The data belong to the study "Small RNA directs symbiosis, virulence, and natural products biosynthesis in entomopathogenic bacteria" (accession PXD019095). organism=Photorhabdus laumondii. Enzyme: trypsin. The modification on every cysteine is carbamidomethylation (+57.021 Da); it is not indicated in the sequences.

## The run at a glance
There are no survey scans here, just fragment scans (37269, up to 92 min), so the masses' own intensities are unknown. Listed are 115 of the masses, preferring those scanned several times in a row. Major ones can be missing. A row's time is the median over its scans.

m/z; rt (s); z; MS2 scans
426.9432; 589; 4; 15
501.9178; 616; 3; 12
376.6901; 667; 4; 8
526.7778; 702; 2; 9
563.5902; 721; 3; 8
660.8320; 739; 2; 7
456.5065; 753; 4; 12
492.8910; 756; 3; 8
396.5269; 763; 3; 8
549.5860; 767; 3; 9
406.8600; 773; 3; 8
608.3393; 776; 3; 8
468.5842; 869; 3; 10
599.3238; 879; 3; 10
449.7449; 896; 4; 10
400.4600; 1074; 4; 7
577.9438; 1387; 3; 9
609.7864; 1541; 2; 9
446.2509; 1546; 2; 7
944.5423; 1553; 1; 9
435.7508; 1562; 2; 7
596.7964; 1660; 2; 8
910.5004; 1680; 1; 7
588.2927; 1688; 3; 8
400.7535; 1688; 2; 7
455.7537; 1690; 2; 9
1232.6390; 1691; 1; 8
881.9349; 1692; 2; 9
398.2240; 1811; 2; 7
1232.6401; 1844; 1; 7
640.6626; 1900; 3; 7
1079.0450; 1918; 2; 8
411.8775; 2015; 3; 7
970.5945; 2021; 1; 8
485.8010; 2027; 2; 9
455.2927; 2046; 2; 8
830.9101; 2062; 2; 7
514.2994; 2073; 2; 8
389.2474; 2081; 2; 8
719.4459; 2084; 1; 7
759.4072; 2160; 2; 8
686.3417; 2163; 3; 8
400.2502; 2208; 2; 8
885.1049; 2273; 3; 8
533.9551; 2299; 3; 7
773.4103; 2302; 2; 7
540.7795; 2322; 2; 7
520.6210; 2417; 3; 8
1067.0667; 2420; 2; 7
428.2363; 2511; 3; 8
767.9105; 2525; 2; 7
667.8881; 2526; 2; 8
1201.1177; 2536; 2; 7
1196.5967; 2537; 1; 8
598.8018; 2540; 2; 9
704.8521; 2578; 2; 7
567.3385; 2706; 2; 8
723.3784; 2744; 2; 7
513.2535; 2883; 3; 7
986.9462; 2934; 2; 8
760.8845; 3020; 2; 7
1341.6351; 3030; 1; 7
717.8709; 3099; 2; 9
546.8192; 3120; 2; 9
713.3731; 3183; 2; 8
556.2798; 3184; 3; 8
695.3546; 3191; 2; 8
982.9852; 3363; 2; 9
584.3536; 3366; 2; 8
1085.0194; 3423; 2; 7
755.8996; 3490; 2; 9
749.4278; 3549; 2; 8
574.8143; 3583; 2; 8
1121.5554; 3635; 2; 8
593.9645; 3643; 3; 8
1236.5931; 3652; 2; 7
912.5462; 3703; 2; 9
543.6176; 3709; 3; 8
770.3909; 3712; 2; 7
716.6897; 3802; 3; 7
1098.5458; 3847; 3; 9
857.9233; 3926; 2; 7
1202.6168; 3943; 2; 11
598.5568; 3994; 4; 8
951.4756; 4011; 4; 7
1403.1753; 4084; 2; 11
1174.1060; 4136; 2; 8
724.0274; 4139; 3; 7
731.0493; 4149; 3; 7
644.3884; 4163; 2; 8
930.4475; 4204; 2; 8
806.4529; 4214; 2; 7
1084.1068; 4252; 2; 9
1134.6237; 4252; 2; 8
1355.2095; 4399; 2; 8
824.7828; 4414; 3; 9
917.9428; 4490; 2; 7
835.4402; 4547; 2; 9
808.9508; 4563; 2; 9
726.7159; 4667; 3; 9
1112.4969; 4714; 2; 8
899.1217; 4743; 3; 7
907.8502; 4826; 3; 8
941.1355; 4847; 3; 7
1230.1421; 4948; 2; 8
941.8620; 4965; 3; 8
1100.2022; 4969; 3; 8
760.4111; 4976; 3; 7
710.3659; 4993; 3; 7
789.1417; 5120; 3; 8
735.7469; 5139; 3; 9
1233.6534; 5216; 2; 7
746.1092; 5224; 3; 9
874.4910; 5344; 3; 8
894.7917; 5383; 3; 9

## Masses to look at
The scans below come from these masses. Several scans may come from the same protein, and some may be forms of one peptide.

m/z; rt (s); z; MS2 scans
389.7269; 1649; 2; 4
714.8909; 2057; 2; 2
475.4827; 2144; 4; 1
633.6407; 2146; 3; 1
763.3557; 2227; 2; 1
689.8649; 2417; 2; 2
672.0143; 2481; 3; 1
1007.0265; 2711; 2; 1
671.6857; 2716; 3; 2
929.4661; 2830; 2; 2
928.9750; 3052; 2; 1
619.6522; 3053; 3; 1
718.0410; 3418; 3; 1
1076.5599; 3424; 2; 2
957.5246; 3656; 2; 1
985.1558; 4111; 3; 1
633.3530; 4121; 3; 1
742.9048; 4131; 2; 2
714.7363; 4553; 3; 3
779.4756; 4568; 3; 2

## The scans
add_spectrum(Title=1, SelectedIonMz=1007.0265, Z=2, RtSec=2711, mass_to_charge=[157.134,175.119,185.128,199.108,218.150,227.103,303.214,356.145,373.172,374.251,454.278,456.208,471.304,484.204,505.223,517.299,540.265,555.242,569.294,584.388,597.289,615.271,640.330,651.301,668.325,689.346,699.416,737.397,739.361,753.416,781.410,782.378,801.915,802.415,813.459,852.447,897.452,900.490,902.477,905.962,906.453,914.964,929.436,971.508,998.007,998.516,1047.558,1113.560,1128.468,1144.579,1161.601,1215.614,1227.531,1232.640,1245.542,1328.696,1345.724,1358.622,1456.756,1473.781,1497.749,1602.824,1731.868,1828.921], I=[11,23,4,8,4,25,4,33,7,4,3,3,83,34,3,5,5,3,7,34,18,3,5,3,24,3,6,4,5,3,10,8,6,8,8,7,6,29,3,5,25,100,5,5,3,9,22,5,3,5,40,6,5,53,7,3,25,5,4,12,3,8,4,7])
Fragment ions: 157.134: a2 | 175.119: y1 | 185.128: b2 | 199.108: int(PE-CO) | 227.103: int(PE) | 303.214: y2 | 356.145: int(PEE) | 374.251: y3 | 454.278: y4-NH3 | 471.304: y4 | 484.204: int(PEEQ) | 540.265: b5 | 584.388: y5 | 597.289: int(PEEQL) | 640.330: a6 | 651.301: b6-NH3 | 668.325: b6 | 699.416: y6 | 737.397: y13 2+ | 753.416: a7 | 781.410: b7 | 801.915: y14 2+ | 802.415: y14 2+ isotope | 813.459: y7 | 852.447: b8 | 900.490: y8 | 905.962: y16-H2O 2+ | 906.453: y16-NH3 2+ | 914.964: y16 2+ | 971.508: y17 2+ | 998.516: p-NH3 2+ | 1047.558: y9 | 1113.560: b10 | 1144.579: y10-NH3 | 1161.601: y10 | 1215.614: y11-NH3 | 1232.640: y11 | 1328.696: y12-NH3 | 1345.724: y12 | 1456.756: y13-NH3 | 1473.781: y13 | 1602.824: y14 | 1731.868: y15 | 1828.921: y16
Top candidate: ALPEEQLANFSNDIPAKR
Certainty: 0.99
Other candidates: none close

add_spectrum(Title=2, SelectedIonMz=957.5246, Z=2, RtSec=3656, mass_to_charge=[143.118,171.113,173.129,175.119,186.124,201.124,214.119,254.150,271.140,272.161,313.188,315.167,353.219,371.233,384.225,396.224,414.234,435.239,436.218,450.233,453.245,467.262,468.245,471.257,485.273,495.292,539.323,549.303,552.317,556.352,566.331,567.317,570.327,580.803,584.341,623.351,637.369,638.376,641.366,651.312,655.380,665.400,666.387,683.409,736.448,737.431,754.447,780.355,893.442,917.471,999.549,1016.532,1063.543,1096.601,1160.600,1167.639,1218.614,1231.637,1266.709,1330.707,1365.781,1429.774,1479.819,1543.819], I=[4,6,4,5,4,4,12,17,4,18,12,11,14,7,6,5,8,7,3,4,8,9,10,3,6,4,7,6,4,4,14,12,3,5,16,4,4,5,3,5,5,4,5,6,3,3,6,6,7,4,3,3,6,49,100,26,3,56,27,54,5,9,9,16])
Fragment ions: 143.118: a2 | 171.113: b2 | 173.129: int(TV-CO) | 175.119: y1 | 186.124: int(VN-CO) | 201.124: int(TV) | 214.119: int(VN) | 254.150: b3-H2O | 272.161: b3 | 313.188: int(VNV) | 315.167: int(TVN) | 353.219: b4-H2O | 371.233: b4 | 384.225: int(NVVA) | 414.234: int(TVNV) | 435.239: y3 | 467.262: b5-H2O | 468.245: b5-NH3 | 485.273: b5 | 556.352: a6 | 566.331: b6-H2O | 567.317: b6-NH3 | 580.803: y10 2+ | 584.341: b6 | 651.312: y5 | 665.400: b7-H2O | 666.387: b7-NH3 | 683.409: b7 | 754.447: b8 | 780.355: y6 | 893.442: y7 | 999.549: y9-CH4SO | 1063.543: y9 | 1096.601: y10-CH4SO | 1160.600: y10 | 1167.639: y11-CH4SO | 1231.637: y11 | 1266.709: y12-CH4SO | 1330.707: y12 | 1365.781: y13-CH4SO | 1429.774: y13 | 1479.819: b15 | 1543.819: y14
Top candidate: GITVNVVAPGLIETDM[Oxidation]LR
Certainty: 0.99
Other candidates: none close

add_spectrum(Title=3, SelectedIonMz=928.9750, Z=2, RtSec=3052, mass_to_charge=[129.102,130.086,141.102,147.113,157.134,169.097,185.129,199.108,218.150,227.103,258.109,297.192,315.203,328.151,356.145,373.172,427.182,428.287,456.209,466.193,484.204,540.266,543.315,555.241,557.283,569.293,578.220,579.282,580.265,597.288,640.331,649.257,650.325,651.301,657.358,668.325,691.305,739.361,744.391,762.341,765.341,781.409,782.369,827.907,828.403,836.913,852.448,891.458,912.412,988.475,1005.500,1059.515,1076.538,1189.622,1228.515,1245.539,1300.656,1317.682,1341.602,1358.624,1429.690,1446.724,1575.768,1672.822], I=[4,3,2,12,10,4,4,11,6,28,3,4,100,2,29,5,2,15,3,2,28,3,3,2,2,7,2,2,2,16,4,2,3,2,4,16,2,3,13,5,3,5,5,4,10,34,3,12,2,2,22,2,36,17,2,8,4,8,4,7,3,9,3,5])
Against scan 1, this peptide measures about 156.10 Da lighter. Shared peaks include scan 1's b2, b5, b6, b7 and b8. Moved by the same mass: scan 1's y2 to 147.113 (y1 here), y3 to 218.150 (y2 here), y4 to 315.203 (y3 here), y5 to 428.287 (y4 here), y6 to 543.315 (y5 here).
Fragment ions: 129.102: y1-H2O | 130.086: y1-NH3 | 141.102: int(PA-CO) | 147.113: y1 | 157.134: a2 | 169.097: int(PA) | 185.129: b2 | 199.108: int(PE-CO) | 218.150: y2 | 227.103: int(PE) | 258.109: int(EQ) | 297.192: y3-H2O | 315.203: y3 | 356.145: int(PEE) | 428.287: y4 | 484.204: int(PEEQ) | 540.266: b5 | 543.315: y5 | 597.288: int(PEEQL) | 640.331: y6-NH3 | 651.301: b6-NH3 | 657.358: y6 | 668.325: b6 | 744.391: y7 | 781.409: b7 | 827.907: y15-H2O 2+ | 828.403: y15-NH3 2+ | 836.913: y15 2+ | 852.448: b8 | 891.458: y8 | 988.475: y9-NH3 | 1005.500: y9 | 1059.515: y10-NH3 | 1076.538: y10 | 1189.622: y11 | 1300.656: y12-NH3 | 1317.682: y12 | 1446.724: y13 | 1575.768: y14 | 1672.822: y15
Top candidate: ALPEEQLANFSNDIPAK
Certainty: 0.99
Other candidates: none close

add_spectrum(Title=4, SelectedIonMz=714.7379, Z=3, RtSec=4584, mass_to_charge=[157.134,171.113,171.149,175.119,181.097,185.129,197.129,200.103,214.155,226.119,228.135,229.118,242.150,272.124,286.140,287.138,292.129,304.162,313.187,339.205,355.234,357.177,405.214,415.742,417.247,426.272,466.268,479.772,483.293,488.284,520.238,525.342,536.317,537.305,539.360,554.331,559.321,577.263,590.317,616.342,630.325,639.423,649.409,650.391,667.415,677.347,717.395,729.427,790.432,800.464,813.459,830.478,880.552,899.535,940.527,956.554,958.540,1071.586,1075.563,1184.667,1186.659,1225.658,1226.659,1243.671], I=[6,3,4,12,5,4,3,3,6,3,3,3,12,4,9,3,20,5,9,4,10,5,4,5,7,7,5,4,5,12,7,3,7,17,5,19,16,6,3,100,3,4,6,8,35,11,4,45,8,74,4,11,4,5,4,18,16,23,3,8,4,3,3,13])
Fragment ions: 157.134: int(AI-CO) | 171.113: int(VA) | 175.119: y1 | 185.129: int(AI) | 200.103: int(QA) | 214.155: a2 | 228.135: int(GVA) | 229.118: int(LD) | 242.150: b2 | 272.124: int(DGV) | 286.140: int(LDG) | 287.138: y2-NH3 | 292.129: int(YQ) | 304.162: y2 | 313.187: int(IQA) | 355.234: b3 | 357.177: int(QLD) | 405.214: int(IYQ) | 417.247: y3 | 426.272: int(LIQA) | 466.268: b4-NH3 | 483.293: b4 | 488.284: y4 | 520.238: int(YQLD) | 536.317: b5-H2O | 537.305: b5-NH3 | 554.331: b5 | 559.321: y5 | 616.342: y6 | 639.423: a6 | 649.409: b6-H2O | 650.391: b6-NH3 | 667.415: b6 | 729.427: y7 | 800.464: y8 | 813.459: b7-NH3 | 830.478: b7 | 899.535: y9 | 940.527: b8-H2O | 956.554: y10 | 958.540: b8 | 1184.667: y12 | 1186.659: b10 | 1225.658: b11-H2O | 1226.659: b11-H2O isotope | 1243.671: b11
Top candidate: QLIQAIYQLDGVALGAALER
Certainty: 0.99
Other candidates: none close

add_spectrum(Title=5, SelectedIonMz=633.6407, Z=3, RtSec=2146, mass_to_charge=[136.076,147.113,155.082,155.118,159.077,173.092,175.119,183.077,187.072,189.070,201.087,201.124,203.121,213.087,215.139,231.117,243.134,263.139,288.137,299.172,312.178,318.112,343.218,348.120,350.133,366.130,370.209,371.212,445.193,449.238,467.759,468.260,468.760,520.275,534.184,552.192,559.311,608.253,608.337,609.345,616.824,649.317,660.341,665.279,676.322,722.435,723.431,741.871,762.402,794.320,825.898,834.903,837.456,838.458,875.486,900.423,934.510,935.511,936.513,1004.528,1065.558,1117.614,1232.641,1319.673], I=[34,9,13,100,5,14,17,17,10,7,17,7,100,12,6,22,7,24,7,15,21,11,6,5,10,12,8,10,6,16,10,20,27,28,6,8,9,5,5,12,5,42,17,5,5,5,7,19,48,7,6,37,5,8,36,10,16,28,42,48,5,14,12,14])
Fragment ions: 136.076: immonium Y | 159.077: int(GE-CO) | 173.092: int(EA-CO) | 175.119: y1 | 183.077: int(EA-H2O) | 187.072: int(GE) | 189.070: int(MG) | 201.087: int(EA) | 203.121: a2 | 215.139: int(IE-CO) | 231.117: b2 | 243.134: int(IE) | 288.137: b3 | 312.178: y2 | 318.112: int(MGE) | 348.120: int(YSD-H2O) | 350.133: int(GEY) | 366.130: int(YSD) | 445.193: int(SDIE) | 449.238: y3 | 520.275: y4 | 559.311: y9 2+ | 616.824: y10 2+ | 649.317: y5 | 660.341: y11 2+ | 741.871: y12 2+ | 762.402: y6 | 825.898: y14-H2O 2+ | 834.903: y14 2+ | 875.486: y7 | 900.423: y15 2+ | 1004.528: y8 | 1117.614: y9 | 1232.641: y10 | 1319.673: y11
Top candidate: VMGEYSDIEIIEAHHR
Certainty: 0.99
Other candidates: none close

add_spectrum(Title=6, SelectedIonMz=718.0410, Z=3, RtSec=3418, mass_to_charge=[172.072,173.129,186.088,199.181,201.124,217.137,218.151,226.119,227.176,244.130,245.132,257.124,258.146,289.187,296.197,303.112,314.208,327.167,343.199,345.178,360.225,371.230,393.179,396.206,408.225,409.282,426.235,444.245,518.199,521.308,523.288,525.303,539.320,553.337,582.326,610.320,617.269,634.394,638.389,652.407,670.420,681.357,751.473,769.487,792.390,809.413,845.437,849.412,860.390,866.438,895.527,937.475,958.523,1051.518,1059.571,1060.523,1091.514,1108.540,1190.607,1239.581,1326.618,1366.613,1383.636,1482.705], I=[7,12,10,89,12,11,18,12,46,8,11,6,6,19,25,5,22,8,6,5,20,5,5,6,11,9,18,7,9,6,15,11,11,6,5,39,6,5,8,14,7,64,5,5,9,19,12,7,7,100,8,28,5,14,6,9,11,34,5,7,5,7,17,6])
Fragment ions: 172.072: int(GN) | 186.088: int(NA) | 199.181: a2 | 201.124: y2-NH3 | 218.151: y2 | 226.119: int(GSV-H2O) | 227.176: b2 | 244.130: int(GSV) | 257.124: int(AGQ) | 258.146: int(SIG) | 289.187: y3 | 296.197: b3-H2O | 303.112: int(MGN) | 314.208: b3 | 343.199: y4-NH3 | 345.178: int(SIGS) | 360.225: y4 | 371.230: int(ISIG) | 393.179: int(ASYA) | 396.206: y8-H2O 2+ | 409.282: b4-H2O | 523.288: y5 | 553.337: b6-H2O | 610.320: y6 | 652.407: b7-H2O | 670.420: b7 | 681.357: y7 | 751.473: b8-H2O | 769.487: b8 | 792.390: y8-NH3 | 809.413: y8 | 849.412: y9-NH3 | 866.438: y9 | 895.527: b10-H2O | 937.475: y10 | 1051.518: y11 | 1091.514: y12-NH3 | 1108.540: y12 | 1239.581: y13 | 1326.618: y14 | 1366.613: y15-NH3 | 1383.636: y15 | 1482.705: y16
Top candidate: IISIGSVVGSMGNAGQASYAAAK
Certainty: 0.99
Other candidates: none close

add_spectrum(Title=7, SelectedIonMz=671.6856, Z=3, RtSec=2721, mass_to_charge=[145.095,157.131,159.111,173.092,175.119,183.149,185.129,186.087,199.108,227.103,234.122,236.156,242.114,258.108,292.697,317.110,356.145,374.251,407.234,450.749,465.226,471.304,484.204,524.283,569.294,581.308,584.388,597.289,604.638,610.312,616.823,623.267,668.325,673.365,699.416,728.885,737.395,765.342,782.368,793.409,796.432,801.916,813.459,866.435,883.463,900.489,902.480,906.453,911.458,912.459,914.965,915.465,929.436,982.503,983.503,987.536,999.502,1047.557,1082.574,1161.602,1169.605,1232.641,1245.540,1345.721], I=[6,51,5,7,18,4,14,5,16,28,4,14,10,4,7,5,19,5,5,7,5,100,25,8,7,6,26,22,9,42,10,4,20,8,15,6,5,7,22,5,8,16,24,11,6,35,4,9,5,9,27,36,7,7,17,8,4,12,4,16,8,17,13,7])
Same neutral mass as scan 1, at another charge and at about the same time. Recurring here: that scan's y8, y9, y10, y11, y12, y13 2+, y14 2+ and y16 2+.
Fragment ions: 157.131: a2 | 175.119: y1 | 185.129: b2 | 186.087: int(AN) | 199.108: int(PE-CO) | 227.103: int(PE) | 236.156: y4 2+ | 258.108: int(EQ) | 292.697: y5 2+ | 317.110: int(SND) | 356.145: int(PEE) | 374.251: y3 | 407.234: y7 2+ | 450.749: y8 2+ | 471.304: y4 | 484.204: int(PEEQ) | 524.283: y9 2+ | 581.308: y10 2+ | 584.388: y5 | 597.289: int(PEEQL) | 610.312: y16 3+ | 616.823: y11 2+ | 668.325: b6 | 673.365: y12 2+ | 699.416: y6 | 728.885: y13-NH3 2+ | 737.395: y13 2+ | 793.409: y14-NH3 2+ | 796.432: y7-NH3 | 801.916: y14 2+ | 813.459: y7 | 866.435: y15 2+ | 883.463: y8-NH3 | 900.489: y8 | 906.453: y16-NH3 2+ | 911.458: b17-NH3 2+ | 914.965: y16 2+ | 915.465: y16 2+ isotope | 1047.557: y9 | 1161.602: y10 | 1232.641: y11 | 1345.721: y12
Top candidate: ALPEEQLANFSNDIPAKR
Certainty: 0.99
Other candidates: none close

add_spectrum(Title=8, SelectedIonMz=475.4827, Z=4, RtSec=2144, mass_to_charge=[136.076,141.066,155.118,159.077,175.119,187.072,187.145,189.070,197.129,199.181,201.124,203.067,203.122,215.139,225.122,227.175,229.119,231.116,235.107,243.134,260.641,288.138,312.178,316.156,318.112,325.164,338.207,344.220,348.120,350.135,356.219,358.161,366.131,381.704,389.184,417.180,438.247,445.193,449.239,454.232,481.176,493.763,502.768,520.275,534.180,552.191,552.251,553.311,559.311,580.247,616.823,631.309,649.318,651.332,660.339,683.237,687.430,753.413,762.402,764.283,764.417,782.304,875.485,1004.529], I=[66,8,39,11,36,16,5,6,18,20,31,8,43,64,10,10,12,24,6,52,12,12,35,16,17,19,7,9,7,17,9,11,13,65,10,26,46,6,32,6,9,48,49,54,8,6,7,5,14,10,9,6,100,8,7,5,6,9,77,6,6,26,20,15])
Same neutral mass as scan 5, at another charge and at about the same time. The peaks in common include scan 5's y4, y5, y6, y7, y8, y9 2+, y10 2+ and y11 2+.
Fragment ions: 136.076: immonium Y | 159.077: int(GE-CO) | 175.119: y1 | 187.072: int(GE) | 189.070: int(MG) | 199.181: int(II-CO) | 201.124: int(DI-CO) | 203.067: int(SD) | 203.122: a2 | 215.139: int(IE-CO) | 225.122: y3 2+ | 227.175: int(II) | 229.119: int(DI) | 231.116: b2 | 243.134: int(IE) | 260.641: y4 2+ | 288.138: b3 | 312.178: y2 | 316.156: y5-H2O 2+ | 318.112: int(MGE) | 325.164: y5 2+ | 338.207: int(IEI-H2O) | 348.120: int(YSD-H2O) | 350.135: int(GEY) | 356.219: int(IEI) | 358.161: int(DIE) | 366.131: int(YSD) | 381.704: y6 2+ | 389.184: a4 | 417.180: b4 | 438.247: y7 2+ | 445.193: int(SDIE) | 449.239: y3 | 481.176: int(MGEY) | 493.763: y8-H2O 2+ | 502.768: y8 2+ | 520.275: y4 | 552.251: a5 | 559.311: y9 2+ | 580.247: b5 | 616.823: y10 2+ | 631.309: y5-H2O | 649.318: y5 | 651.332: y11-H2O 2+ | 660.339: y11 2+ | 762.402: y6 | 782.304: b7 | 875.485: y7 | 1004.529: y8
Top candidate: VMGEYSDIEIIEAHHR
Certainty: 0.99
Other candidates: none close

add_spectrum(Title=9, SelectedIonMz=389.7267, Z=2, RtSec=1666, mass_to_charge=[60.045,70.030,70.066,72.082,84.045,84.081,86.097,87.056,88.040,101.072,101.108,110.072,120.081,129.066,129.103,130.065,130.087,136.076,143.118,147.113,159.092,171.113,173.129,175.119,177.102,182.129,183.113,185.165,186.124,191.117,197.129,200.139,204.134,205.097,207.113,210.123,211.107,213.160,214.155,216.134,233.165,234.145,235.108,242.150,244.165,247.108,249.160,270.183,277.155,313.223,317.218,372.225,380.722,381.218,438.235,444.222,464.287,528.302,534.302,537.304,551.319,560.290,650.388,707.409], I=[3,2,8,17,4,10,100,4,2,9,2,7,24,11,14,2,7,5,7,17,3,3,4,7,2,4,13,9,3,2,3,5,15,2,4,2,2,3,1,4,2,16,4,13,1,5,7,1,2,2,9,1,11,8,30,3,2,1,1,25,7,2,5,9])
Fragment ions: 60.045: immonium S | 72.082: immonium V | 84.081: immonium K-NH3 | 86.097: immonium L/I | 101.072: a2 | 101.108: immonium K | 120.081: immonium F | 129.066: b2 | 129.103: y1-H2O | 130.087: y1-NH3 | 143.118: int(GL-CO) | 147.113: y1 | 171.113: int(GL) | 177.102: int(GF-CO) | 185.165: int(LV-CO) | 205.097: int(GF) | 207.113: int(FS-CO) | 211.107: y4-NH3 2+ | 213.160: int(LV) | 214.155: a3 | 216.134: y2-H2O | 234.145: y2 | 235.108: int(FS) | 242.150: b3 | 270.183: int(GLV) | 380.722: p-H2O 2+ | 381.218: y3 | 438.235: y4 | 537.304: y5 | 650.388: y6 | 707.409: y7
Top candidate: AGLVGFSK
Certainty: 0.99
Other candidates: none close

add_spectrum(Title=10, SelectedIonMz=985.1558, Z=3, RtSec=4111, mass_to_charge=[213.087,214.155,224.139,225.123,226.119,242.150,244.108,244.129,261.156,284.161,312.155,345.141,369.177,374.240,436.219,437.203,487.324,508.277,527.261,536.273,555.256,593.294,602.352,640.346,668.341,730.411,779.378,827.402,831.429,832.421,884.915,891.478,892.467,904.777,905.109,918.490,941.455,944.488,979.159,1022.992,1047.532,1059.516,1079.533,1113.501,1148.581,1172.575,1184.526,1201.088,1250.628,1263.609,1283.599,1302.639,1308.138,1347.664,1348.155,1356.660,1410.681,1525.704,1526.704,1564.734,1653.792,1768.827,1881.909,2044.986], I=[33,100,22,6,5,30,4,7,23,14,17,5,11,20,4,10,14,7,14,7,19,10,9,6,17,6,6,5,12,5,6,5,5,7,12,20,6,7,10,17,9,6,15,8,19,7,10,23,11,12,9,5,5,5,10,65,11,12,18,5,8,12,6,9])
Fragment ions: 213.087: int(PD) | 214.155: a2 | 224.139: b2-H2O | 225.123: b2-NH3 | 242.150: b2 | 244.108: int(GW) | 244.129: y2-NH3 | 261.156: y2 | 312.155: int(PDV) | 345.141: int(TQD) | 369.177: int(PDVG) | 374.240: y3 | 436.219: b4-H2O | 437.203: b4-NH3 | 487.324: y4 | 536.273: b5-NH3 | 555.256: int(PDVGW) | 593.294: b6-NH3 | 602.352: y5 | 668.341: int(PDVGWI) | 730.411: y6 | 779.378: b7-NH3 | 827.402: y14 2+ | 884.915: y15 2+ | 891.478: b8-H2O | 892.467: b8-H2O isotope | 904.777: y23 3+ | 905.109: y23 3+ isotope | 918.490: y8 | 941.455: y16 2+ | 979.159: p-H2O 3+ | 1022.992: y17 2+ | 1047.532: y9 | 1079.533: y18 2+ | 1148.581: y10 | 1172.575: y19 2+ | 1201.088: y20 2+ | 1250.628: y21 2+ | 1263.609: y11 | 1308.138: y22 2+ | 1347.664: y23-H2O 2+ | 1348.155: y23-NH3 2+ | 1356.660: y23 2+ | 1410.681: y12 | 1525.704: y13 | 1526.704: y13 isotope | 1653.792: y14 | 1768.827: y15 | 1881.909: y16 | 2044.986: y17
Top candidate: QLPDVGWIYIDKDFDTESTQDILNK
Certainty: 0.99
Other candidates: none close

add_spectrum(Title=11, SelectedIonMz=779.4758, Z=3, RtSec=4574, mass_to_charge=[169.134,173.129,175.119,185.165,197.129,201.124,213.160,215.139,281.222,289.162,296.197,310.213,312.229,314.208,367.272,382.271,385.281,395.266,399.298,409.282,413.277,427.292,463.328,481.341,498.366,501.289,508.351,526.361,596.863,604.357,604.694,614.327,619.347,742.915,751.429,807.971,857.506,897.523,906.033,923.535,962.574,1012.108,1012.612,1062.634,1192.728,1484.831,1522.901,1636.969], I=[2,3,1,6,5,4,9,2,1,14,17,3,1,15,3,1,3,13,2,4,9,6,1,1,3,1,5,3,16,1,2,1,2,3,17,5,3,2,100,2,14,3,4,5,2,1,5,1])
Fragment ions: 173.129: int(TV-CO) | 175.119: y1 | 185.165: int(VL-CO) | 197.129: int(LT-H2O) | 201.124: int(TV) | 213.160: int(VL) | 215.139: int(LT) | 289.162: y2 | 312.229: int(VVL) | 427.292: int(VLLT) | 614.327: y5-NH3 | 857.506: y7 | 897.523: y16-NH3 2+ | 906.033: y16 2+ | 962.574: y17 2+
Top candidate: GLKNLAKELNTVVVLLTQLNR
Certainty: 0.55
Other candidates: none of these, probability 0.45

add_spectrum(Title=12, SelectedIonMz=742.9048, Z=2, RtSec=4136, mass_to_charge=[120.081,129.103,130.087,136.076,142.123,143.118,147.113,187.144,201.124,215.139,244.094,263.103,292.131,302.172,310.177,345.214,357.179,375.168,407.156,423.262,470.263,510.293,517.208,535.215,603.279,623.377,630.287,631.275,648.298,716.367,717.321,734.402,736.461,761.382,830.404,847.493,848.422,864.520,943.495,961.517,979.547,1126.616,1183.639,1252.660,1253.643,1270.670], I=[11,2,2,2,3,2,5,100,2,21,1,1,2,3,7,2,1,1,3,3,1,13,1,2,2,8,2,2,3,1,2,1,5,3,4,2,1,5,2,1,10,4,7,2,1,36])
Fragment ions: 120.081: immonium F | 129.103: y1-H2O | 130.087: y1-NH3 | 136.076: immonium Y | 147.113: y1 | 187.144: a2 | 201.124: int(IS) | 215.139: b2 | 244.094: int(DQ) | 263.103: int(FD) | 292.131: int(SGF) | 302.172: b3 | 310.177: y2 | 357.179: int(DQL) | 407.156: int(SGFD) | 423.262: y3 | 470.263: int(DQLL) | 510.293: y4 | 603.279: b6-H2O | 623.377: y5 | 736.461: y6 | 847.493: y7-NH3 | 864.520: y7 | 979.547: y8 | 1126.616: y9 | 1183.639: y10 | 1252.660: y11-H2O | 1253.643: y11-NH3 | 1270.670: y11
Top candidate: TISGFDQLLSLYK
Certainty: 0.99
Other candidates: none close

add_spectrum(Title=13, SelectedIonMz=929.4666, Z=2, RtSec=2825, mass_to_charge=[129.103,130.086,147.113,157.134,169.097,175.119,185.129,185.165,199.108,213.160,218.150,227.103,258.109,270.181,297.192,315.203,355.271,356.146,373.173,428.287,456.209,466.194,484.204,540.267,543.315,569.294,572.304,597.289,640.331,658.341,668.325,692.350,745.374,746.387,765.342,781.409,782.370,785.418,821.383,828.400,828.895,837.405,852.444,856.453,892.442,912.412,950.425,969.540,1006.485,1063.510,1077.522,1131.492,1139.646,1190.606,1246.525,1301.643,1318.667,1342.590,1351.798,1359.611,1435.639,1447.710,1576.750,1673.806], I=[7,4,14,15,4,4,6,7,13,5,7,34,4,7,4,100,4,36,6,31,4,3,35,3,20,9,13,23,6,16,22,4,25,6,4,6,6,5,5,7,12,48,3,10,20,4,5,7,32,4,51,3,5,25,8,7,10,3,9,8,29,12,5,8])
Relative to scan 3, this peptide measures about 0.98 Da heavier. Recurring here: scan 3's b6, b7, b8, y1, y2, y3, y4 and y5. Shifted by that mass: scan 3's y6 to 658.341, y7 to 745.374, y8 to 892.442, y9 to 1006.485, y10 to 1077.522.
Fragment ions: 129.103: y1-H2O | 130.086: y1-NH3 | 147.113: y1 | 157.134: a2 | 169.097: int(PA) | 185.129: b2 | 199.108: int(PE-CO) | 218.150: y2 | 227.103: int(PE) | 258.109: int(EQ) | 297.192: y3-H2O | 315.203: y3 | 356.146: int(PEE) | 428.287: y4 | 484.204: int(PEEQ) | 540.267: b5 | 543.315: y5 | 597.289: int(PEEQL) | 640.331: y6-H2O | 658.341: y6 | 668.325: b6 | 745.374: y7 | 746.387: y7 isotope | 781.409: b7 | 828.400: y15-H2O 2+ | 828.895: y15-NH3 2+ | 837.405: y15 2+ | 852.444: b8 | 892.442: y8 | 1006.485: y9 | 1077.522: y10 | 1190.606: y11 | 1301.643: y12-NH3 | 1318.667: y12 | 1447.710: y13 | 1576.750: y14 | 1673.806: y15
Top candidate: ALPEEQLANFSN[Deamidated]DIPAK
Certainty: 0.99
Other candidates: none close

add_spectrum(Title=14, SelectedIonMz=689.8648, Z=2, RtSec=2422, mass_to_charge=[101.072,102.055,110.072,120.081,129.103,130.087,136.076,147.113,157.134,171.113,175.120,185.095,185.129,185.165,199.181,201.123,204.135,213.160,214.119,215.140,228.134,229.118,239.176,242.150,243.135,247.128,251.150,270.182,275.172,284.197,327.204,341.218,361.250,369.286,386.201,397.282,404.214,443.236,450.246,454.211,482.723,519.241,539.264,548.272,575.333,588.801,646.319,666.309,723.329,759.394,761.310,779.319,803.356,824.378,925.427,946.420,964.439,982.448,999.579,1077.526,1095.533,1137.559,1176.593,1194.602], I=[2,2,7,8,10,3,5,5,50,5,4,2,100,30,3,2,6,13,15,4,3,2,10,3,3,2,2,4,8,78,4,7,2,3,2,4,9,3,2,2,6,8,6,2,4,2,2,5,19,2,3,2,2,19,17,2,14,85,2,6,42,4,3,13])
Fragment ions: 102.055: immonium E | 120.081: immonium F | 129.103: y1-H2O | 130.087: y1-NH3 | 147.113: y1 | 157.134: a2 | 171.113: int(IG) | 185.129: b2 | 185.165: int(IV-CO) | 204.135: y2 | 213.160: int(IV) | 270.182: int(VIG) | 275.172: y3 | 284.197: b3 | 369.286: a4 | 386.201: y4-H2O | 397.282: b4 | 404.214: y4 | 454.211: y9-H2O 2+ | 482.723: y10-H2O 2+ | 519.241: y5 | 539.264: y11-H2O 2+ | 548.272: y11 2+ | 588.801: y12-H2O 2+ | 666.309: y6 | 723.329: y7 | 824.378: y8 | 925.427: y9 | 964.439: y10-H2O | 982.448: y10 | 1077.526: y11-H2O | 1095.533: y11 | 1176.593: y12-H2O | 1194.602: y12
Top candidate: AIVIGTTGFDEAGK
Certainty: 0.99
Other candidates: none close

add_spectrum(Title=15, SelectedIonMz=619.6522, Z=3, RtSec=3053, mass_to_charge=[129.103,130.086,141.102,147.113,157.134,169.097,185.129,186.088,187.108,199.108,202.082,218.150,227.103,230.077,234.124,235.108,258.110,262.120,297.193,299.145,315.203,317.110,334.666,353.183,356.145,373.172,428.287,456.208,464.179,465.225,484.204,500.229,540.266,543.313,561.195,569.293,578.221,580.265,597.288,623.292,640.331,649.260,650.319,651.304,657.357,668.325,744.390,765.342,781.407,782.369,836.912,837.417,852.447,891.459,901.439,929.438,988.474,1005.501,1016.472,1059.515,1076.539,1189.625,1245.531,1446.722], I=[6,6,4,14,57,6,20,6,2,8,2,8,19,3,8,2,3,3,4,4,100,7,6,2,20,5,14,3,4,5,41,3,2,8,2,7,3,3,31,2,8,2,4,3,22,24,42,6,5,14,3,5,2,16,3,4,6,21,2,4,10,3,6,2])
The same neutral mass as scan 3, at another charge and at about the same time. The peaks in common include that scan's y6, y7, y8, y9, y10, y11, y13 and y15 2+.
Fragment ions: 129.103: y1-H2O | 130.086: y1-NH3 | 141.102: int(PA-CO) | 147.113: y1 | 157.134: a2 | 169.097: int(PA) | 185.129: b2 | 186.088: int(AN) | 199.108: int(PE-CO) | 202.082: int(SN) | 218.150: y2 | 227.103: int(PE) | 230.077: int(ND) | 234.124: int(NF-CO) | 235.108: int(FS) | 258.110: int(EQ) | 262.120: int(NF) | 297.193: y3-H2O | 315.203: y3 | 317.110: int(SND) | 356.145: int(PEE) | 428.287: y4 | 464.179: int(FSND) | 484.204: int(PEEQ) | 500.229: int(EEQL) | 540.266: b5 | 543.313: y5 | 597.288: int(PEEQL) | 640.331: y6-NH3 | 650.319: b6-H2O | 651.304: b6-NH3 | 657.357: y6 | 668.325: b6 | 744.390: y7 | 781.407: b7 | 836.912: y15 2+ | 837.417: y15 2+ isotope | 852.447: b8 | 891.459: y8 | 988.474: y9-NH3 | 1005.501: y9 | 1059.515: y10-NH3 | 1076.539: y10 | 1189.625: y11 | 1446.722: y13
Top candidate: ALPEEQLANFSNDIPAK
Certainty: 0.99
Other candidates: none close

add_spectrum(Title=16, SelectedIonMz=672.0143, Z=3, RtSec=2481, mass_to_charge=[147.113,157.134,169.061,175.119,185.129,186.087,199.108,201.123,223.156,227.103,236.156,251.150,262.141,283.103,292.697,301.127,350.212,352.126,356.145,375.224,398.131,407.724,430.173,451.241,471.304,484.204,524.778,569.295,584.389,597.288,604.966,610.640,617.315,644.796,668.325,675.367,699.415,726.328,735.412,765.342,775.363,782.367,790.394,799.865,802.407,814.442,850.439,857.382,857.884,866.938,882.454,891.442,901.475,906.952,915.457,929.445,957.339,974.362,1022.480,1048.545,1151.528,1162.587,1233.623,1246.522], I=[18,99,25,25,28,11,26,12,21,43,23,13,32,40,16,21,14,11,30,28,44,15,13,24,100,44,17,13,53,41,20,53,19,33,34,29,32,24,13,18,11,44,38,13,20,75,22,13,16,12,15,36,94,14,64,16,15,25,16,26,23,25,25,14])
Compared with scan 1, this peptide measures about 0.98 Da heavier. Recurring here: that scan's b2, b6, y1, y4, y5 and y6. Moved by the same mass: that scan's y7 to 814.442, y8 to 901.475, y9 to 1048.545, y10 to 1162.587, y11 to 1233.623.
Fragment ions: 157.134: a2 | 175.119: y1 | 185.129: b2 | 186.087: int(AN) | 199.108: int(PE-CO) | 227.103: int(PE) | 236.156: y4 2+ | 292.697: y5 2+ | 350.212: y6 2+ | 356.145: int(PEE) | 407.724: y7 2+ | 451.241: y8 2+ | 471.304: y4 | 484.204: int(PEEQ) | 524.778: y9 2+ | 584.389: y5 | 597.288: int(PEEQL) | 610.640: y16 3+ | 617.315: y11 2+ | 668.325: b6 | 699.415: y6 | 802.407: y14 2+ | 814.442: y7 | 901.475: y8 | 915.457: y16 2+ | 1048.545: y9 | 1162.587: y10 | 1233.623: y11
Top candidate: ALPEEQLANFSN[Deamidated]DIPAKR
Certainty: 0.99
Other candidates: none close

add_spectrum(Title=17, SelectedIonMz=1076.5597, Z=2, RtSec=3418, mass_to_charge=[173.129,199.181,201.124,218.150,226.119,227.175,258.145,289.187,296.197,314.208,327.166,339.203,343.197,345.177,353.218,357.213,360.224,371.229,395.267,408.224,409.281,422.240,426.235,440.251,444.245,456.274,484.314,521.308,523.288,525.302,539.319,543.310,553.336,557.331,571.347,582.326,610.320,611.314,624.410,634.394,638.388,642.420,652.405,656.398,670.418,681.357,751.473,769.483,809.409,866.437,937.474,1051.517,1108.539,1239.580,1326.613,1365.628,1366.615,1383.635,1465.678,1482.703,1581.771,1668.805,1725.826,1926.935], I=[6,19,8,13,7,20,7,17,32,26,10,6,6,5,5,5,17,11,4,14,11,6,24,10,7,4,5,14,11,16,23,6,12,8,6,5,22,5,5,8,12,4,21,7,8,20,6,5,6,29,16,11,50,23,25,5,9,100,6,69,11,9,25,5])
Same neutral mass as scan 6, in a different charge state and at about the same time. The peaks in common include scan 6's y9, y10, y11, y12, y13, y14, y15 and y16.
Fragment ions: 199.181: a2 | 201.124: y2-NH3 | 218.150: y2 | 227.175: b2 | 258.145: int(SIG) | 289.187: y3 | 296.197: b3-H2O | 314.208: b3 | 343.197: y4-NH3 | 345.177: int(SIGS) | 357.213: int(IGSV) | 360.224: y4 | 371.229: int(ISIG) | 409.281: b4-H2O | 484.314: b5 | 523.288: y5 | 553.336: b6-H2O | 571.347: b6 | 610.320: y6 | 611.314: y6 isotope | 642.420: a7 | 652.405: b7-H2O | 670.418: b7 | 681.357: y7 | 751.473: b8-H2O | 769.483: b8 | 809.409: y8 | 866.437: y9 | 937.474: y10 | 1051.517: y11 | 1108.539: y12 | 1239.580: y13 | 1326.613: y14 | 1365.628: y15-H2O | 1366.615: y15-NH3 | 1383.635: y15 | 1465.678: y16-NH3 | 1482.703: y16 | 1581.771: y17 | 1668.805: y18 | 1725.826: y19
Top candidate: IISIGSVVGSMGNAGQASYAAAK
Certainty: 0.99
Other candidates: none close

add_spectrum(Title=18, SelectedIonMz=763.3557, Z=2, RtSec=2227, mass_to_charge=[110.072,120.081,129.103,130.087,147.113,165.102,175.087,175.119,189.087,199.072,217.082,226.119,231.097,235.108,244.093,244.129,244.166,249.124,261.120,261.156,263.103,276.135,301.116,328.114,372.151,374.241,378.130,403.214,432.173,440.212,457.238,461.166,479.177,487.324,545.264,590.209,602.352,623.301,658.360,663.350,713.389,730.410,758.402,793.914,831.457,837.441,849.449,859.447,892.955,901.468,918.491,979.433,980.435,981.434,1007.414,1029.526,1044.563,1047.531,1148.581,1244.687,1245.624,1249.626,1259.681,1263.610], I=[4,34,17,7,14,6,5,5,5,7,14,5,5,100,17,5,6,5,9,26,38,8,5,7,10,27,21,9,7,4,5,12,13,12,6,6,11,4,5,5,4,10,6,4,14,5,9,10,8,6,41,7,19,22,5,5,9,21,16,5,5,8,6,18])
Relative to scan 10, this peptide measures about 1427.75 Da lighter. Shared peaks include that scan's y3, y4, y5, y6, y8, y9, y10 and y11.
Fragment ions: 120.081: immonium F | 129.103: y1-H2O | 130.087: y1-NH3 | 147.113: y1 | 189.087: int(ST) | 199.072: int(DT-H2O) | 217.082: int(DT) | 231.097: int(TE) | 235.108: a2 | 244.093: int(QD) | 244.129: y2-NH3 | 261.156: y2 | 263.103: b2 | 374.241: y3 | 378.130: b3 | 432.173: int(STQD) | 461.166: b4-H2O | 479.177: b4 | 487.324: y4 | 590.209: b5-H2O | 602.352: y5 | 623.301: y11-H2O 2+ | 713.389: y6-NH3 | 730.410: y6 | 831.457: y7 | 901.468: y8-NH3 | 918.491: y8 | 1029.526: y9-H2O | 1047.531: y9 | 1148.581: y10 | 1263.610: y11
Top candidate: DFDTESTQDILNK
Certainty: 0.99
Other candidates: none close

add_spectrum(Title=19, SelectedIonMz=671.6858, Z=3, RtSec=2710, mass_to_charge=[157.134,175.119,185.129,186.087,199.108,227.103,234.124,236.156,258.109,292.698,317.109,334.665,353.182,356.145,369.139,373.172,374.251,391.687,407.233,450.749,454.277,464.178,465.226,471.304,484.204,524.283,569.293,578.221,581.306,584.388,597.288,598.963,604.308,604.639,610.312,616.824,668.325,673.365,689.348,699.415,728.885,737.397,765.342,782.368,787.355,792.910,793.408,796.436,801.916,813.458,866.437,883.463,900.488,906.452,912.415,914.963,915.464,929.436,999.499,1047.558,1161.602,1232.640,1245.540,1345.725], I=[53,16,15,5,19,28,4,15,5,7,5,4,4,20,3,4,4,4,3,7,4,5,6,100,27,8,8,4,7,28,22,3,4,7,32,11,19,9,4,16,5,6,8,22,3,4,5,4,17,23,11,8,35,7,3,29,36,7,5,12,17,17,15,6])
Same precursor as scan 7 and at about the same time. The peaks in common include scan 7's y11 2+, y12, y12 2+, y13 2+, y14 2+, y15 2+, y16 2+ and y16 3+.
Fragment ions: 157.134: a2 | 175.119: y1 | 185.129: b2 | 186.087: int(AN) | 199.108: int(PE-CO) | 227.103: int(PE) | 236.156: y4 2+ | 258.109: int(EQ) | 292.698: y5 2+ | 317.109: int(SND) | 356.145: int(PEE) | 374.251: y3 | 407.233: y7 2+ | 450.749: y8 2+ | 454.277: y4-NH3 | 464.178: int(FSND) | 471.304: y4 | 484.204: int(PEEQ) | 524.283: y9 2+ | 581.306: y10 2+ | 584.388: y5 | 597.288: int(PEEQL) | 610.312: y16 3+ | 616.824: y11 2+ | 668.325: b6 | 673.365: y12 2+ | 699.415: y6 | 728.885: y13-NH3 2+ | 737.397: y13 2+ | 792.910: y14-H2O 2+ | 793.408: y14-NH3 2+ | 796.436: y7-NH3 | 801.916: y14 2+ | 813.458: y7 | 866.437: y15 2+ | 883.463: y8-NH3 | 900.488: y8 | 906.452: y16-NH3 2+ | 914.963: y16 2+ | 915.464: y16 2+ isotope | 1047.558: y9 | 1161.602: y10 | 1232.640: y11 | 1345.725: y12
Top candidate: ALPEEQLANFSNDIPAKR
Certainty: 0.99
Other candidates: none close

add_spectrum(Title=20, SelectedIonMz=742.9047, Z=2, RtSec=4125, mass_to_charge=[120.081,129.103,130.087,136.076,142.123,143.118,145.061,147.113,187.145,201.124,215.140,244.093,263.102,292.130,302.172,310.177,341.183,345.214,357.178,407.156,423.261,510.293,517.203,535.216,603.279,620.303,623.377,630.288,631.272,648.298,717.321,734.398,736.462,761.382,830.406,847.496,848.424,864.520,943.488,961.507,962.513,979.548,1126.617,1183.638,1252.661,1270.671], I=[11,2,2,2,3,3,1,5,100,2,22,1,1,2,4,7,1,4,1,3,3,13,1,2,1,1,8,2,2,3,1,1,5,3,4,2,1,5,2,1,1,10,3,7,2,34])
Same precursor as scan 12 and at about the same time. The peaks in common include scan 12's y4, y5, y6, y7, y8, y9, y10 and y11.
Fragment ions: 120.081: immonium F | 129.103: y1-H2O | 130.087: y1-NH3 | 136.076: immonium Y | 145.061: int(SG) | 147.113: y1 | 187.145: a2 | 201.124: int(IS) | 215.140: b2 | 244.093: int(DQ) | 263.102: int(FD) | 292.130: int(SGF) | 302.172: b3 | 310.177: y2 | 341.183: b4-H2O | 357.178: int(DQL) | 407.156: int(SGFD) | 423.261: y3 | 510.293: y4 | 603.279: b6-H2O | 623.377: y5 | 734.398: p-NH3 2+ | 736.462: y6 | 847.496: y7-NH3 | 864.520: y7 | 962.513: y8-NH3 | 979.548: y8 | 1126.617: y9 | 1183.638: y10 | 1252.661: y11-H2O | 1270.671: y11
Top candidate: TISGFDQLLSLYK
Certainty: 0.99
Other candidates: none close

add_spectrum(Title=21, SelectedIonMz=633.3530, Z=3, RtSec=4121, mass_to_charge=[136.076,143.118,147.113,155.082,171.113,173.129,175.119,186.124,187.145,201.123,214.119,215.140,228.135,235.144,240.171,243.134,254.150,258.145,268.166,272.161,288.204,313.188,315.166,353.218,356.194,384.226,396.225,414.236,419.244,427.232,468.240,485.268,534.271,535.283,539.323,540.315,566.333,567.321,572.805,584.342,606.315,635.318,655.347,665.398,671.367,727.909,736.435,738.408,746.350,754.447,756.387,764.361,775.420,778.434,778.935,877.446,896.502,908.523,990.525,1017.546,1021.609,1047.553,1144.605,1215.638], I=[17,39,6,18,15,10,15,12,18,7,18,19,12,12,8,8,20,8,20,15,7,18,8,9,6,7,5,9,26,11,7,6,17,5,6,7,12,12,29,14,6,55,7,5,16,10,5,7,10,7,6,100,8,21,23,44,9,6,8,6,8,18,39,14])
Compared with scan 2, this peptide measures about 16.00 Da lighter. The peaks in common include that scan's b2, b3, b5, b6, b8 and y1. Moved by the same mass: scan 2's y3 to 419.244, y5 to 635.318, y6 to 764.361, y7 to 877.446, y9 to 1047.553.
Fragment ions: 143.118: a2 | 155.082: int(PG) | 171.113: b2 | 173.129: int(TV-CO) | 175.119: y1 | 186.124: int(VN-CO) | 187.145: int(IT-CO) | 201.123: int(TV) | 214.119: int(VN) | 215.140: int(IT) | 243.134: int(IE) | 254.150: b3-H2O | 268.166: int(VAP) | 272.161: b3 | 288.204: y2 | 313.188: int(VNV) | 315.166: int(TVN) | 353.218: b4-H2O | 384.226: int(NVVA) | 414.236: int(TVNV) | 419.244: y3 | 485.268: b5 | 534.271: y4 | 535.283: y4 isotope | 566.333: b6-H2O | 572.805: y10 2+ | 584.342: b6 | 635.318: y5 | 665.398: b7-H2O | 736.435: b8-H2O | 746.350: y6-H2O | 754.447: b8 | 764.361: y6 | 877.446: y7 | 908.523: b10 | 990.525: y8 | 1021.609: b11 | 1047.553: y9 | 1144.605: y10 | 1215.638: y11
Top candidate: GITVNVVAPGLIETDMLR
Certainty: 0.99
Other candidates: none close

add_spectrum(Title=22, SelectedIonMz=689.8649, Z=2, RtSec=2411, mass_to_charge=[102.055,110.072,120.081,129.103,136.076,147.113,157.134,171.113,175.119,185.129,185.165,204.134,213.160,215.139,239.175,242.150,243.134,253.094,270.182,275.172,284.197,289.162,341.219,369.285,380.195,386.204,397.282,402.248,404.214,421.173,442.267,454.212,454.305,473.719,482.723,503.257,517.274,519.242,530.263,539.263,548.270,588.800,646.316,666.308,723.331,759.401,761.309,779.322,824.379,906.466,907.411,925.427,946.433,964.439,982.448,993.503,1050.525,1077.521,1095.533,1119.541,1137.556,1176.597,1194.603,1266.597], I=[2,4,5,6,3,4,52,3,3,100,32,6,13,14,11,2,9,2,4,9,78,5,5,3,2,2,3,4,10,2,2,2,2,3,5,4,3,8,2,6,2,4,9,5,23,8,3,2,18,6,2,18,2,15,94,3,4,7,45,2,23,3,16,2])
The same precursor as scan 14 and at about the same time. Shared peaks include that scan's y6, y7, y8, y9, y10, y11, y11 2+ and y12.
Fragment ions: 102.055: immonium E | 120.081: immonium F | 129.103: y1-H2O | 147.113: y1 | 157.134: a2 | 171.113: int(IG) | 185.129: b2 | 185.165: int(IV-CO) | 204.134: y2 | 213.160: int(IV) | 270.182: int(VIG) | 275.172: y3 | 284.197: b3 | 369.285: a4 | 386.204: y4-H2O | 397.282: b4 | 404.214: y4 | 421.173: int(TGFD) | 454.212: y9-H2O 2+ | 454.305: b5 | 482.723: y10-H2O 2+ | 519.242: y5 | 539.263: y11-H2O 2+ | 548.270: y11 2+ | 588.800: y12-H2O 2+ | 666.308: y6 | 723.331: y7 | 824.379: y8 | 907.411: y9-H2O | 925.427: y9 | 964.439: y10-H2O | 982.448: y10 | 1077.521: y11-H2O | 1095.533: y11 | 1176.597: y12-H2O | 1194.603: y12
Top candidate: AIVIGTTGFDEAGK
Certainty: 0.99
Other candidates: none close

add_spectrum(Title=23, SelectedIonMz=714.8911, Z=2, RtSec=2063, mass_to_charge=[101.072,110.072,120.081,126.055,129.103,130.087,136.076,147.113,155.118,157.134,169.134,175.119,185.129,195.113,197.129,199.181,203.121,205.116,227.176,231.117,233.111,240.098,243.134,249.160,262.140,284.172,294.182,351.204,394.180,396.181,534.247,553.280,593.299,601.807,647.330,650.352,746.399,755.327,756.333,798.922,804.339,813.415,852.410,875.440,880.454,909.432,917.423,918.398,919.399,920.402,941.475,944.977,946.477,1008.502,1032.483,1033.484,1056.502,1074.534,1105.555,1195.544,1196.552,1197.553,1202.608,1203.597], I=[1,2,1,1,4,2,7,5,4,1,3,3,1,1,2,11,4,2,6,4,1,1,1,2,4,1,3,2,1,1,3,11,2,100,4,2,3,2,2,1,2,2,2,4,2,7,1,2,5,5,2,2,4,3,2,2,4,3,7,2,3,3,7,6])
Fragment ions: none
Top candidate: no confident match
Several fragments fit a peptide of similar m/z: LLEQAEVICQAR (2+), giving 175.119: y1 | 227.176: b2 | 534.247: y4 | 647.330: y5 | 746.399: y6 | 875.440: y7 | 946.477: y8 | 1074.534: y9

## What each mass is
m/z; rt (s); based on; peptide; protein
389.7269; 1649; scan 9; AGLVGFSK; fabG
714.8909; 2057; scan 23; unlabelled; -
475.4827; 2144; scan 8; VMGEYSDIEIIEAHHR; dapB
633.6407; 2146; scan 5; VMGEYSDIEIIEAHHR; dapB
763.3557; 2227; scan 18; DFDTESTQDILNK; Uncharacterized protein (A0A6L9JR78)
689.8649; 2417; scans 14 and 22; AIVIGTTGFDEAGK; dapB
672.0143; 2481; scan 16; ALPEEQLANFSN[Deamidated]DIPAKR; fabG
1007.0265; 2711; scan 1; ALPEEQLANFSNDIPAKR; fabG
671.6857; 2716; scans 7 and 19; ALPEEQLANFSNDIPAKR; fabG
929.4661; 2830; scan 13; ALPEEQLANFSN[Deamidated]DIPAK; fabG
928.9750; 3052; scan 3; ALPEEQLANFSNDIPAK; fabG
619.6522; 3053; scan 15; ALPEEQLANFSNDIPAK; fabG
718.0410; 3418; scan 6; IISIGSVVGSMGNAGQASYAAAK; fabG
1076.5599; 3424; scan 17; IISIGSVVGSMGNAGQASYAAAK; fabG
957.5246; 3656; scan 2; GITVNVVAPGLIETDM[Oxidation]LR; fabG
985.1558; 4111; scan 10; QLPDVGWIYIDKDFDTESTQDILNK; Uncharacterized protein (A0A6L9JR78)
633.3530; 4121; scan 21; GITVNVVAPGLIETDMLR; fabG
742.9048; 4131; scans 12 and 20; TISGFDQLLSLYK; Uncharacterized protein (A0A6L9JR78)
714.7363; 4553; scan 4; QLIQAIYQLDGVALGAALER; dapB
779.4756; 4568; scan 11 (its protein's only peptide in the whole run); GLKNLAKELNTVVVLLTQLNR (uncertain); DNA 5'-3' helicase (A0A6L9JRL9), if the peptide is right (rests on one peptide)

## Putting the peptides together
- Scans 1, 2, 3, 6, 7, 9, 13, 15, 16, 17, 19 and 21: 5 peptides of 3-oxoacyl-[acyl-carrier-protein] reductase (fabG, A0A6L9JFR1). These scans cover residues 133-163 and 173-208 of its 244 residues.
- Scans 4, 5, 8, 14 and 22: 3 peptides of 4-hydroxy-tetrahydrodipicolinate reductase (dapB, Q7N8W3). These scans cover residues 20-39, 98-111 and 146-161 of its 273 residues.
- Scans 10, 12, 18 and 20: 3 peptides of Uncharacterized protein (GPY51_15640, A0A6L9JR78). These scans cover residues 3-40 of its 101 residues.